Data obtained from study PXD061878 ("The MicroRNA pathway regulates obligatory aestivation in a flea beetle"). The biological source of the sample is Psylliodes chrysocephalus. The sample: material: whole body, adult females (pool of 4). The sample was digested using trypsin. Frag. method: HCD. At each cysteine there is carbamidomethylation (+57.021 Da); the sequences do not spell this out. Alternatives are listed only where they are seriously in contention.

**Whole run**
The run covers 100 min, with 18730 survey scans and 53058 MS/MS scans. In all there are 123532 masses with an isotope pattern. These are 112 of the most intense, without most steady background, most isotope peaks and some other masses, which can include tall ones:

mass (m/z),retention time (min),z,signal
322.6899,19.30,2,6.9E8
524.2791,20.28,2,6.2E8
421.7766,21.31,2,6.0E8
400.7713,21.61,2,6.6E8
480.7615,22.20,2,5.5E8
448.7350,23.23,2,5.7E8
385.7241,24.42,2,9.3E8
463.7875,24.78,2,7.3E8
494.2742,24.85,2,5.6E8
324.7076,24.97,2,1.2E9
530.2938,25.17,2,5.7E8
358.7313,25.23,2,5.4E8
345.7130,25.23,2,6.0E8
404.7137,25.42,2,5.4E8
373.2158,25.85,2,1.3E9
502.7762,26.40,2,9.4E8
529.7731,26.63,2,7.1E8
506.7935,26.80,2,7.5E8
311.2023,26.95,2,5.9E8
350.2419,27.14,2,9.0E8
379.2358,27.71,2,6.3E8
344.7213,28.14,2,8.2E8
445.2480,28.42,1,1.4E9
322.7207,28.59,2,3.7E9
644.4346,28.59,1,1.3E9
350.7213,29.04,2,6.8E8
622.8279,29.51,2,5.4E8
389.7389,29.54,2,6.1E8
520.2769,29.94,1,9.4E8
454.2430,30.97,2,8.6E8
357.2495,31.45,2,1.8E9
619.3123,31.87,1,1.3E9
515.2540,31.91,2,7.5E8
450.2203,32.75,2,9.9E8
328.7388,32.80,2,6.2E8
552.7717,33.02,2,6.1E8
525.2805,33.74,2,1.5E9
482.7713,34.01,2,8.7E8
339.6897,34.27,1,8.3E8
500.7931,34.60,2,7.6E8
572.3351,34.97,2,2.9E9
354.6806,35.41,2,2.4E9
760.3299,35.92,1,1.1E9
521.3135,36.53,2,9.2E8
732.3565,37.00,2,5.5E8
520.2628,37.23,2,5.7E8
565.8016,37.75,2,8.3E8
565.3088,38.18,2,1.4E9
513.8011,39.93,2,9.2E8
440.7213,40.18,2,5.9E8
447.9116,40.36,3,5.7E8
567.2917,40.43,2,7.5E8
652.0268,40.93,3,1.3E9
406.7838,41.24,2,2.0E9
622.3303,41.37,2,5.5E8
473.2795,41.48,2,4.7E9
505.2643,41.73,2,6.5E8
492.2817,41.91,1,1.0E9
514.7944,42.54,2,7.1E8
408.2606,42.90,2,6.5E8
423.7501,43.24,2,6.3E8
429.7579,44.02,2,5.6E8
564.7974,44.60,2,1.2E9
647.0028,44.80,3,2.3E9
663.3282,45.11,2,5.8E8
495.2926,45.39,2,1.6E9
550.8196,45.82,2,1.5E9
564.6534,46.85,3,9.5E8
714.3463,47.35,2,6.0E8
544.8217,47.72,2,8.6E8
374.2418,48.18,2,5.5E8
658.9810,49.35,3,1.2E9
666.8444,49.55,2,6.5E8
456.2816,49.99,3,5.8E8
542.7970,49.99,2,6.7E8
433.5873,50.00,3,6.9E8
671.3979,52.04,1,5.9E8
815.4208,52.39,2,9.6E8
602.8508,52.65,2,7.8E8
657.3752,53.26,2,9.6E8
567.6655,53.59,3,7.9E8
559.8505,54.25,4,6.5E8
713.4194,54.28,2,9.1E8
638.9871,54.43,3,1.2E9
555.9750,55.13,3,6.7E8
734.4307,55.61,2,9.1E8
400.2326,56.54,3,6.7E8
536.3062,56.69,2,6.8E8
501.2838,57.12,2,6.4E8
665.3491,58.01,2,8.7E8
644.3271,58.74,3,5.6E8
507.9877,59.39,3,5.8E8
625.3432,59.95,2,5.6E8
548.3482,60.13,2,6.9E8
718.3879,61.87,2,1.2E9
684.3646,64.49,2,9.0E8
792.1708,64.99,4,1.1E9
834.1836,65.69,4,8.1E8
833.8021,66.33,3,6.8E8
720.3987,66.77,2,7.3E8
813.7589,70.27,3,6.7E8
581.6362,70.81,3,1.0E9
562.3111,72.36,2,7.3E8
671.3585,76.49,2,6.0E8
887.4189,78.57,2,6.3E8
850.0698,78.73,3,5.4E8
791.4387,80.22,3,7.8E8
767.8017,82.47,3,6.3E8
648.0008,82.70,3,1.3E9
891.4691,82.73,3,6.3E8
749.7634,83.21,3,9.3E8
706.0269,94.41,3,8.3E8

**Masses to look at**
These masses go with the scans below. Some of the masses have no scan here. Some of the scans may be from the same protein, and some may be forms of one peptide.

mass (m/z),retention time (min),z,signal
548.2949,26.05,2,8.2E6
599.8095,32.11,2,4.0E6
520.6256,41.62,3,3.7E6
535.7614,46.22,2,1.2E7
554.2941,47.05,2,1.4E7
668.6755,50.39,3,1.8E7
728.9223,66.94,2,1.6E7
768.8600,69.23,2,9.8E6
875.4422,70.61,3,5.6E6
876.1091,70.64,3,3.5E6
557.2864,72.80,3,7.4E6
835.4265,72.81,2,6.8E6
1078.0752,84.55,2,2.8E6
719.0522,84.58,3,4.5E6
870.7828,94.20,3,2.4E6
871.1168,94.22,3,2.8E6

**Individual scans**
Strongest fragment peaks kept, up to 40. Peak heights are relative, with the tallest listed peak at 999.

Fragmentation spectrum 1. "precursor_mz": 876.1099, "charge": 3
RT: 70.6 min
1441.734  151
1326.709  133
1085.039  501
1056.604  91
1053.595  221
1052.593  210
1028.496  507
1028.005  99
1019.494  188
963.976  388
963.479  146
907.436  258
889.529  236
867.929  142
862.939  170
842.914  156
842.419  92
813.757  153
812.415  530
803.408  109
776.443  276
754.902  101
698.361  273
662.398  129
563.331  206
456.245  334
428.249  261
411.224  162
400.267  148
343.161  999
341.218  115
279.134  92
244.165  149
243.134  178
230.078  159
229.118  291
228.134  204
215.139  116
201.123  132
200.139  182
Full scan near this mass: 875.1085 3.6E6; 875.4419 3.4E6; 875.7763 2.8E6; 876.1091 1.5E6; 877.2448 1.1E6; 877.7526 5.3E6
Identified fragments: y2 +PK = 244.165; y3 +R = 400.267; y4 +Y = 563.331; y5 +V = 662.398; y6 +N = 776.443; y7 +L = 889.529; y8 +Y = 1052.593; y13++ = 842.914; y14++ +E = 907.436; y15++ +L = 963.976; y16++ +E = 1028.496; y17++ +L = 1085.039; b2 +ID = 229.118; b3 +N = 343.161; b4 +L = 456.245; b6 +LE = 698.361; y16-H2O++ = 1019.494; a2 = 201.123; a4 = 428.249; int. NL-CO = 200.139; int. LE-CO = 215.139; int. NL = 228.134; int. DN = 230.078; int. LE = 243.134; int. NLL = 341.218; y8 M+1 = 1053.595
Potential peptides: {"IDNLLELEN(+0.98)EDCLYLNVYRPK with an M+2 precursor": "weak", "IDNLLELENEDCLYLNVYRPK with an M+3 precursor": "very weak"}
From: Carboxylic ester hydrolase (PSYICH_LOCUS10734, A0A9P0GHM9)

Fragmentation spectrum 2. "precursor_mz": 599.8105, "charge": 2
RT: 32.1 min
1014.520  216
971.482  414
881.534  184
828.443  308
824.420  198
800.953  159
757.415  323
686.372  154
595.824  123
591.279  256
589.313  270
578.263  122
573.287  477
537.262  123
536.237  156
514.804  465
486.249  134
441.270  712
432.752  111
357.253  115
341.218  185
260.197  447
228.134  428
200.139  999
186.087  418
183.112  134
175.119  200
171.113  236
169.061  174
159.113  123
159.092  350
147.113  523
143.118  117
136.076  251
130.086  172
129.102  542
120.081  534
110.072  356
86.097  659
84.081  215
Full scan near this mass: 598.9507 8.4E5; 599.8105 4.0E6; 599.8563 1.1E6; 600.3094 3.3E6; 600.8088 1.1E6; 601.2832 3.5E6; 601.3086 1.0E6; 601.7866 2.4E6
Identified fragments: y1 +K = 147.113; y7 = 824.420; y8 +F = 971.482; y8++ = 486.249; b2 +NL = 228.134; y1-H2O = 129.102; y1-NH3 = 130.086; a2 = 200.139; K-NH3 immonium = 84.081; L/I immonium = 86.097; F immonium = 120.081
Potential peptides: {"NLFDESAFKK": "strong"}
From: Glyoxylate reductase/hydroxypyruvate reductase (PSYICH_LOCUS15204, A0A9P0DAR6)
Likely co-fragmented peptide: GQWAALPEAEK (2+), giving b2 = 186.087; y5 = 573.287; y6 = 686.372; y7 = 757.415; y8 = 828.443; y9 = 1014.520

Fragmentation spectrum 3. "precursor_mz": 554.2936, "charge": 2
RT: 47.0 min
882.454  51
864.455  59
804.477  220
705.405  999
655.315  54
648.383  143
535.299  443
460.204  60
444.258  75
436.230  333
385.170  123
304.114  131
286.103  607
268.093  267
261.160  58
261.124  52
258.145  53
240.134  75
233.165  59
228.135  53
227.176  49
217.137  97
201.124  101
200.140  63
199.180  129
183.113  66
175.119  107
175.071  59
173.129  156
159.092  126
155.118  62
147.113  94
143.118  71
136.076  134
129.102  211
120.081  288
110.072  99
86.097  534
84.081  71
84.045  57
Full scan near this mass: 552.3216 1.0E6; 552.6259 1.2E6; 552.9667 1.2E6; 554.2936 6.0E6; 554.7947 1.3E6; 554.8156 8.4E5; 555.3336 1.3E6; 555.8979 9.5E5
Identified fragments: y1 +R = 175.119; y4 +GFG = 436.230; y5 +V = 535.299; y6 +I = 648.383; y7 +G = 705.405; y8 +V = 804.477; b3 +DST = 304.114; b5 +VG = 460.204; y9-H2O++ = 444.258; b3-H2O = 286.103; b4-H2O = 385.170; a2 = 175.071; int. TV-CO = 173.129; int. TV-H2O = 183.113; int. TV = 201.124; int. TVG-H2O = 240.134; int. TVG = 258.145; L/I immonium = 86.097; F immonium = 120.081
Potential peptides: {"DSTVGIVGFGR": "very strong"}
From: Glyoxylate reductase/hydroxypyruvate reductase (PSYICH_LOCUS15204, A0A9P0DAR6)

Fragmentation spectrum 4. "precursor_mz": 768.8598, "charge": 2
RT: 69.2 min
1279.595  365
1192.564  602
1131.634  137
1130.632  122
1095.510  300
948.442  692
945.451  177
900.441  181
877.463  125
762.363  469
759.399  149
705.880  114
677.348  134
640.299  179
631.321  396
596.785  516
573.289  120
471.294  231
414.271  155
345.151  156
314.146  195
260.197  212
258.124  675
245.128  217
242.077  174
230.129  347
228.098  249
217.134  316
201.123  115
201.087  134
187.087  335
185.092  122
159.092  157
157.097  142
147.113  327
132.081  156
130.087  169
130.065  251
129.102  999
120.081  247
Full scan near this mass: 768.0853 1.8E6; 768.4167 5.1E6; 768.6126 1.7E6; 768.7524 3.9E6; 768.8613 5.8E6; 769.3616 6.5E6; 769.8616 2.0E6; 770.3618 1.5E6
Identified fragments: y1 +K = 147.113; y2 +L = 260.197; y4 +PG = 414.271; y5 +G = 471.294; y6 +C = 631.321; y7 +M = 762.363; y8 +W = 948.442; y9 +F = 1095.510; y10 +P = 1192.564; y10++ = 596.785; y11 +S = 1279.595; y11++ = 640.299; b2 +AW = 258.124; y1-H2O = 129.102; y1-NH3 = 130.087; a2 = 230.129; int. SP-CO = 157.097; int. SP = 185.092; int. PF-CO = 217.134; int. PF = 245.128; F immonium = 120.081; W immonium = 159.092
Potential peptides: {"AWSPFWMCGPGLK": "very strong"}
From: Glyoxylate reductase/hydroxypyruvate reductase (PSYICH_LOCUS15204, A0A9P0DAR6)

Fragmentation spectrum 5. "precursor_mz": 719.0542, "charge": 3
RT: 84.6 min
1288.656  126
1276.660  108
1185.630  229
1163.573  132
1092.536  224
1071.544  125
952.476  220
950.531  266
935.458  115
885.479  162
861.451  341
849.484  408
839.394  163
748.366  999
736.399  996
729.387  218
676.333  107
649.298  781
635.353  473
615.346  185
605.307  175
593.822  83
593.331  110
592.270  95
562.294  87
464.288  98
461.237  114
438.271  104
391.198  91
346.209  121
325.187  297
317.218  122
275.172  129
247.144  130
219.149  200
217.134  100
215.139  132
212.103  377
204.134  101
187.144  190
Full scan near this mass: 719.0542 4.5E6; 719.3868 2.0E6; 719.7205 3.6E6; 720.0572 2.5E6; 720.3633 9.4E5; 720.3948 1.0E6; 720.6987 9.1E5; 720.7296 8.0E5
Identified fragments: y3 +GLK = 317.218; y4 +F = 464.288; y6 +GN = 635.353; y7 +T = 736.399; y8 +I = 849.484; y9 +T = 950.531; b6 = 605.307; b11 = 1092.536; b13-H2O = 1288.656
Potential peptides: {"VGPFGFLTTGDLTITGNFGLK": "strong"}
From: Carboxylic ester hydrolase (PSYICH_LOCUS10734, A0A9P0GHM9)

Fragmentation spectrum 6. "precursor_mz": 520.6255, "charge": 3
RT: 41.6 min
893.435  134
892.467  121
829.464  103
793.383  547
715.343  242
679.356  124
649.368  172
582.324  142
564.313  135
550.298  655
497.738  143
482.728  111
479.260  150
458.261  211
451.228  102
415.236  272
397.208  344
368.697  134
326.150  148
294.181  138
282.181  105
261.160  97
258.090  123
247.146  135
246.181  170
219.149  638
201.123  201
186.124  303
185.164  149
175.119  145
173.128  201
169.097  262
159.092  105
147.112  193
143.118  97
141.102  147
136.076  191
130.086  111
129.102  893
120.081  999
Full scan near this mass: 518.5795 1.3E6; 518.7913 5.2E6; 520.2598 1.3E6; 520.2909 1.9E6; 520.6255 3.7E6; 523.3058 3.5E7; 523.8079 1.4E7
Identified fragments: y1 +K = 147.112; y2 +F = 294.181; y4 +AN = 479.260; y5 +A = 550.298; y6 +V = 649.368; b2 +GK = 186.124; b6 = 582.324; y1-H2O = 129.102; y1-NH3 = 130.086; b2-NH3 = 169.097; b6-H2O = 564.313; int. PAL = 282.181; int. PALD = 397.208; F immonium = 120.081
Potential peptides: {"GKPALDINTVAANFK with an M+1 precursor": "very strong"}
From: Carboxylic ester hydrolase (PSYICH_LOCUS10734, A0A9P0GHM9)

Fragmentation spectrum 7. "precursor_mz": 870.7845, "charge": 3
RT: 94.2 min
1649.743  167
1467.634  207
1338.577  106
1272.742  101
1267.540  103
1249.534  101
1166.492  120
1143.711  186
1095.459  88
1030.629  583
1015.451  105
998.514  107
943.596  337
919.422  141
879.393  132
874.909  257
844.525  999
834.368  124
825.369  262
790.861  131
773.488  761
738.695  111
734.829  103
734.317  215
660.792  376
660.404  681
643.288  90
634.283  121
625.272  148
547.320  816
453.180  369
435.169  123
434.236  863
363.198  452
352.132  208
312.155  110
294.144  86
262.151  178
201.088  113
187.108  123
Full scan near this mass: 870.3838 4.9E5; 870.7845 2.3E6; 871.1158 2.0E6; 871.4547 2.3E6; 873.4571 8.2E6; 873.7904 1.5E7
Identified fragments: y2 +SR = 262.151; y3 +T = 363.198; y4 +A = 434.236; y5 +L = 547.320; y6 +L = 660.404; y7 +L = 773.488; y8 +A = 844.525; y9 +V = 943.596; y10 +S = 1030.629; y11 +L = 1143.711; y12 +E = 1272.742; b3 +MGY = 352.132; b4 +T = 453.180; b8 = 879.393; b10 +TD = 1095.459; b11 +A = 1166.492; b12 +T = 1267.540; b13 +A = 1338.577; b14 +E = 1467.634; b4-H2O = 435.169; b12-H2O = 1249.534; b16-H2O = 1649.743; int. SV = 187.108; int. AE = 201.088
Potential peptides: {"MGYTPDTLTDATAELSVALLLATSR": "very strong"}
From: Glyoxylate reductase/hydroxypyruvate reductase (PSYICH_LOCUS15204, A0A9P0DAR6)

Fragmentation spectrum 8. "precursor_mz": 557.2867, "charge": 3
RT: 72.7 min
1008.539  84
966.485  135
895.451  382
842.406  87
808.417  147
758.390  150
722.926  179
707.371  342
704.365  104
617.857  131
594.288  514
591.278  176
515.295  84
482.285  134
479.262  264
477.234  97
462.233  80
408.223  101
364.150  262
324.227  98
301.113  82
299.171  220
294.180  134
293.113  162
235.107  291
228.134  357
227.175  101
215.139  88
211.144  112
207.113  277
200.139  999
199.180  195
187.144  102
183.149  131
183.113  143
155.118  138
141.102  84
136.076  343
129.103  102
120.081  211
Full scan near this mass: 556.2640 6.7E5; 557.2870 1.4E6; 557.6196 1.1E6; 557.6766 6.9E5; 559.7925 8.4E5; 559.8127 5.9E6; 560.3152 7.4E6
Identified fragments: y2 +FK = 294.180; y3 +N = 408.223; y4 +A = 479.262; y5 +D = 594.288; y6 +L = 707.371; y7 +T = 808.417; y8 +S = 895.451; y9 +A = 966.485; b2 +NI = 228.134; b3 +A = 299.171; b4 +Y = 462.233; b5 +E = 591.278; b6 +L = 704.365; y1-H2O = 129.103; a2 = 200.139; int. TL-CO = 187.144; int. AY-CO = 207.113; int. TL = 215.139; int. AY = 235.107; int. YE = 293.113; int. DAN = 301.113; int. AYE = 364.150; int. IAYE = 477.234; F immonium = 120.081; Y immonium = 136.076
Potential peptides: {"NIAYELASTLDANFK": "very strong"}
From: Carboxylic ester hydrolase (PSYICH_LOCUS10734, A0A9P0GHM9)

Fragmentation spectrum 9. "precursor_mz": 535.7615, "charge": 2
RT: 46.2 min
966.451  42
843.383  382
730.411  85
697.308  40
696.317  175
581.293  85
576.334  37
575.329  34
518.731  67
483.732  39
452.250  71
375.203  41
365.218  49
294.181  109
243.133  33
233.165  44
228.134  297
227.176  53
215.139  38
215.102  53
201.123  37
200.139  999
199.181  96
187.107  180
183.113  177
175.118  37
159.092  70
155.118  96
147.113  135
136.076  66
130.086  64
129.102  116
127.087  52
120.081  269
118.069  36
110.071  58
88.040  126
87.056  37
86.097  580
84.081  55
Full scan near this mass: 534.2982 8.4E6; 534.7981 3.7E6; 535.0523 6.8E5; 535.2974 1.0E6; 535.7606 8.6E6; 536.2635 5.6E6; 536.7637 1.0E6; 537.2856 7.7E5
Against scan 2, the neutral mass is about 128.10 Da lighter. The peaks in common include scan 2's b2 and y1. Shifted by that mass: that scan's y7 to 696.317 (y6 here), y8 to 843.383 (y7 here).
Identified fragments: y1 +K = 147.113; y2 +F = 294.181; y3 +A = 365.218; y4 +S = 452.250; y5 +E = 581.293; y6 +D = 696.317; y7 +F = 843.383; b2 +NL = 228.134; b3 +F = 375.203; y1-H2O = 129.102; y1-NH3 = 130.086; a1 = 87.056; a2 = 200.139; K-NH3 immonium = 84.081; L/I immonium = 86.097; D immonium = 88.040; F immonium = 120.081
Potential peptides: {"NLFDESAFK": "very strong"}
From: Glyoxylate reductase/hydroxypyruvate reductase (PSYICH_LOCUS15204, A0A9P0DAR6)

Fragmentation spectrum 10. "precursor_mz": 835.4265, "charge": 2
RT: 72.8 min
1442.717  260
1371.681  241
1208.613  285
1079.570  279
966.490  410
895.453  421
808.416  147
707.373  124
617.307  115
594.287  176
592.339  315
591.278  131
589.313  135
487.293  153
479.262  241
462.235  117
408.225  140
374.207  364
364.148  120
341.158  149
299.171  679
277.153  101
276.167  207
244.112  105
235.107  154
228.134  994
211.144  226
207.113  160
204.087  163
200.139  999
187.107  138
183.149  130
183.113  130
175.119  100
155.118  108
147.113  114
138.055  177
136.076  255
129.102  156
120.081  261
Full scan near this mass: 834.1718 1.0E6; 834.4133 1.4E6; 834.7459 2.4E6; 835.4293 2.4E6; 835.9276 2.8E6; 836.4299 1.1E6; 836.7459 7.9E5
Same neutral mass as scan 8, at another charge and at about the same time. Recurring here: that scan's b5, y3, y4, y5, y6, y7, y8 and y9.
Identified fragments: y1 +K = 147.113; y3 +NF = 408.225; y4 +A = 479.262; y5 +D = 594.287; y6 +L = 707.373; y7 +T = 808.416; y8 +S = 895.453; y9 +A = 966.490; y10 +L = 1079.570; y11 +E = 1208.613; y12 +Y = 1371.681; y13 +A = 1442.717; b2 +NI = 228.134; b3 +A = 299.171; b4 +Y = 462.235; b5 +E = 591.278; y1-H2O = 129.102; y2-NH3 = 277.153; a2 = 200.139; int. AY-CO = 207.113; int. AY = 235.107; int. AYE = 364.148; F immonium = 120.081; Y immonium = 136.076
Potential peptides: {"NIAYELASTLDANFK": "very strong"}
From: Carboxylic ester hydrolase (PSYICH_LOCUS10734, A0A9P0GHM9)

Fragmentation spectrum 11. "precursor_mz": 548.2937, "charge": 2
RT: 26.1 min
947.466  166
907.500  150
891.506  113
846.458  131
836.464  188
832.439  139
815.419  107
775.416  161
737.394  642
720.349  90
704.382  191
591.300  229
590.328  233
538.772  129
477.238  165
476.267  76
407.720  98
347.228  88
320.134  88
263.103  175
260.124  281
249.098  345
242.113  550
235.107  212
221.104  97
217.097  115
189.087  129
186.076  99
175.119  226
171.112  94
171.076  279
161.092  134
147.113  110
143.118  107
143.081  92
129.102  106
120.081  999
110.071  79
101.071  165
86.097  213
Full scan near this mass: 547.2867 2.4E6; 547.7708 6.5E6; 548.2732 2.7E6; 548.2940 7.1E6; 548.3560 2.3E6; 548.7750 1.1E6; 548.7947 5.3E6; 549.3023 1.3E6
Identified fragments: y1 +R = 175.119; y4 +NTS = 477.238; y5 +I = 590.328; y6 +F = 737.394; y7 +V = 836.464; y8 +A = 907.500; b2 +ST = 189.087; b3 +A = 260.124; b2-H2O = 171.076; b3-H2O = 242.113; a2 = 161.092; int. AV-CO = 143.118; int. AV = 171.112; L/I immonium = 86.097; F immonium = 120.081
Potential peptides: {"STAVFINTSR": "very strong"}
From: Glyoxylate reductase/hydroxypyruvate reductase (PSYICH_LOCUS15204, A0A9P0DAR6)

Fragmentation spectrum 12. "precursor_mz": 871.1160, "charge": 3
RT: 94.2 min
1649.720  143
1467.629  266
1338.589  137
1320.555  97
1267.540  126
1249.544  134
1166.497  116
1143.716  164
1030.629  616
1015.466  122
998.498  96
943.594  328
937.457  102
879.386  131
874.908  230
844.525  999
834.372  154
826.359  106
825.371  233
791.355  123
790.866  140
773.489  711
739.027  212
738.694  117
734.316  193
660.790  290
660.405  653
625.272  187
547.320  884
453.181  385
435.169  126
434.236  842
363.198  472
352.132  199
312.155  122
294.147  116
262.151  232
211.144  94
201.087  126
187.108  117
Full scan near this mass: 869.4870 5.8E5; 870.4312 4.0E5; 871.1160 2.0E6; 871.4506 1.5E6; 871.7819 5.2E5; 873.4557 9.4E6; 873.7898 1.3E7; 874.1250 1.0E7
Identified fragments: y2 +SR = 262.151; y3 +T = 363.198; y4 +A = 434.236; y5 +L = 547.320; y6 +L = 660.405; y7 +L = 773.489; y8 +A = 844.525; y9 +V = 943.594; y10 +S = 1030.629; y11 +L = 1143.716; b3 +MGY = 352.132; b4 +T = 453.181; b8 = 879.386; b11 +TDA = 1166.497; b12 +T = 1267.540; b13 +A = 1338.589; b14 +E = 1467.629; b4-H2O = 435.169; b12-H2O = 1249.544; int. SV = 187.108; int. AE = 201.087
Potential peptides: {"MGYTPDTLTDATAELSVALLLATSR with an M+1 precursor": "very strong"}
From: Glyoxylate reductase/hydroxypyruvate reductase (PSYICH_LOCUS15204, A0A9P0DAR6)

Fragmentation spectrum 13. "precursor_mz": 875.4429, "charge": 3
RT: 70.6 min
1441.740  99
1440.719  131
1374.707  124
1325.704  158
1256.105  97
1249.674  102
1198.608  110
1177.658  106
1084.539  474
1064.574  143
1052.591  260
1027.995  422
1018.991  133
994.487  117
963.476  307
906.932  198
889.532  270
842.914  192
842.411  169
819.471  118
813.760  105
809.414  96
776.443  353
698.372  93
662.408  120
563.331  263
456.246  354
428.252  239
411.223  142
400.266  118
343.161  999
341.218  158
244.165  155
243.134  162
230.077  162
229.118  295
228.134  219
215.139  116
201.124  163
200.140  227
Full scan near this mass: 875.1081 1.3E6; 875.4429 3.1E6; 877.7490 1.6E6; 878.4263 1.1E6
Identified fragments: y2 +PK = 244.165; y3 +R = 400.266; y4 +Y = 563.331; y6 +NV = 776.443; y7 +L = 889.532; y8 +Y = 1052.591; y10 +CL = 1325.704; y11 +D = 1440.719; y13++ +NE = 842.411; y14++ +E = 906.932; y15++ +L = 963.476; y16++ +E = 1027.995; y17++ +L = 1084.539; b2 +ID = 229.118; b3 +N = 343.161; b4 +L = 456.246; b6 +LE = 698.372; y16-H2O++ = 1018.991; a2 = 201.124; a4 = 428.252; int. NL-CO = 200.140; int. LE-CO = 215.139; int. NL = 228.134; int. DN = 230.077; int. LE = 243.134; int. NLL = 341.218; y13++ M+1 = 842.914
Potential peptides: {"IDNLLELENEDCLYLNVYRPK with an M+1 precursor": "very strong"}
From: Carboxylic ester hydrolase (PSYICH_LOCUS10734, A0A9P0GHM9)

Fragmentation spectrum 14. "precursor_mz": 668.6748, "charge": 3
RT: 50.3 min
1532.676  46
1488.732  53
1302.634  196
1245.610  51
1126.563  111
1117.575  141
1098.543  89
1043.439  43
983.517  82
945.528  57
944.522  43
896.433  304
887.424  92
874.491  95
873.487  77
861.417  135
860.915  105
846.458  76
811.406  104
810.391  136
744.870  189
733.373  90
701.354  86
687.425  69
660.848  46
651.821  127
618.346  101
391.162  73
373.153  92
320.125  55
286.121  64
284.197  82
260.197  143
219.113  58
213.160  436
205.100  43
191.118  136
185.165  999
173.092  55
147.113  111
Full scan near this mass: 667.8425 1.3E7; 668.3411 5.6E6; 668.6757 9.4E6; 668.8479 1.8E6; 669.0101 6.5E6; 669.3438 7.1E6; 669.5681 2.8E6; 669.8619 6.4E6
Identified fragments: y1 +K = 147.113; y2 +I = 260.197; y5 +TQE = 618.346; y6 +D = 733.373; y7 +L = 846.458; y8 +H = 983.517; y9 +D = 1098.543; y10 +F = 1245.610; y11 +G = 1302.634; y11++ = 651.821; y12++ +V = 701.354; y13 +S = 1488.732; y13++ = 744.870; y14++ +M = 810.391; y15++ +T = 860.915; y16++ +A = 896.433; b2 +VI = 213.160; b3 +A = 284.197; y16-H2O++ = 887.424; a2 = 185.165; int. AT = 173.092; int. TMS = 320.125; int. ATMS = 391.162; y15++ M+1 = 861.417
Potential peptides: {"VIATMSVGFDHLDTQEIK": "very strong"}
From: Glyoxylate reductase/hydroxypyruvate reductase (PSYICH_LOCUS15204, A0A9P0DAR6)

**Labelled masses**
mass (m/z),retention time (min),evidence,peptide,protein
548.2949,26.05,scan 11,STAVFINTSR,Glyoxylate reductase/hydroxypyruvate reductase (A0A9P0DAR6)
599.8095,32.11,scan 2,NLFDESAFKK,Glyoxylate reductase/hydroxypyruvate reductase (A0A9P0DAR6)
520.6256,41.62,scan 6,GKPALDINTVAANFK with an M+1 precursor,Carboxylic ester hydrolase (A0A9P0GHM9)
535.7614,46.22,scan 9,NLFDESAFK,Glyoxylate reductase/hydroxypyruvate reductase (A0A9P0DAR6)
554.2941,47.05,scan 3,DSTVGIVGFGR,Glyoxylate reductase/hydroxypyruvate reductase (A0A9P0DAR6)
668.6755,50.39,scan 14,VIATMSVGFDHLDTQEIK,Glyoxylate reductase/hydroxypyruvate reductase (A0A9P0DAR6)
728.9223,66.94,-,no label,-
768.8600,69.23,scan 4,AWSPFWMCGPGLK,Glyoxylate reductase/hydroxypyruvate reductase (A0A9P0DAR6)
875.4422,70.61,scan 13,IDNLLELENEDCLYLNVYRPK with an M+1 precursor,Carboxylic ester hydrolase (A0A9P0GHM9)
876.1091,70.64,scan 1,IDNLLELEN(+0.98)EDCLYLNVYRPK with an M+2 precursor (uncertain),Carboxylic ester hydrolase (A0A9P0GHM9)
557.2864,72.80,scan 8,NIAYELASTLDANFK,Carboxylic ester hydrolase (A0A9P0GHM9)
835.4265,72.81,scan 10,NIAYELASTLDANFK,Carboxylic ester hydrolase (A0A9P0GHM9)
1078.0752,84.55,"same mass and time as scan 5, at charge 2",VGPFGFLTTGDLTITGNFGLK,Carboxylic ester hydrolase (A0A9P0GHM9)
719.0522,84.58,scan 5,VGPFGFLTTGDLTITGNFGLK,Carboxylic ester hydrolase (A0A9P0GHM9)
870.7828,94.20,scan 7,MGYTPDTLTDATAELSVALLLATSR,Glyoxylate reductase/hydroxypyruvate reductase (A0A9P0DAR6)
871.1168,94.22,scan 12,MGYTPDTLTDATAELSVALLLATSR with an M+1 precursor,Glyoxylate reductase/hydroxypyruvate reductase (A0A9P0DAR6)

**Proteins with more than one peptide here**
- Scans 1, 5, 6, 8, 10 and 13: 4 peptides of Carboxylic ester hydrolase (PSYICH_LOCUS10734, A0A9P0GHM9). These scans cover residues 92-112, 160-180, 250-264 and 278-292 of its 557 residues.
- Scans 2, 3, 4, 7, 9, 11, 12 and 14: 7 peptides of Glyoxylate reductase/hydroxypyruvate reductase (PSYICH_LOCUS15204, A0A9P0DAR6). These scans cover residues 105-122, 128-152, 168-191, 252-261 and 264-273 of its 356 residues.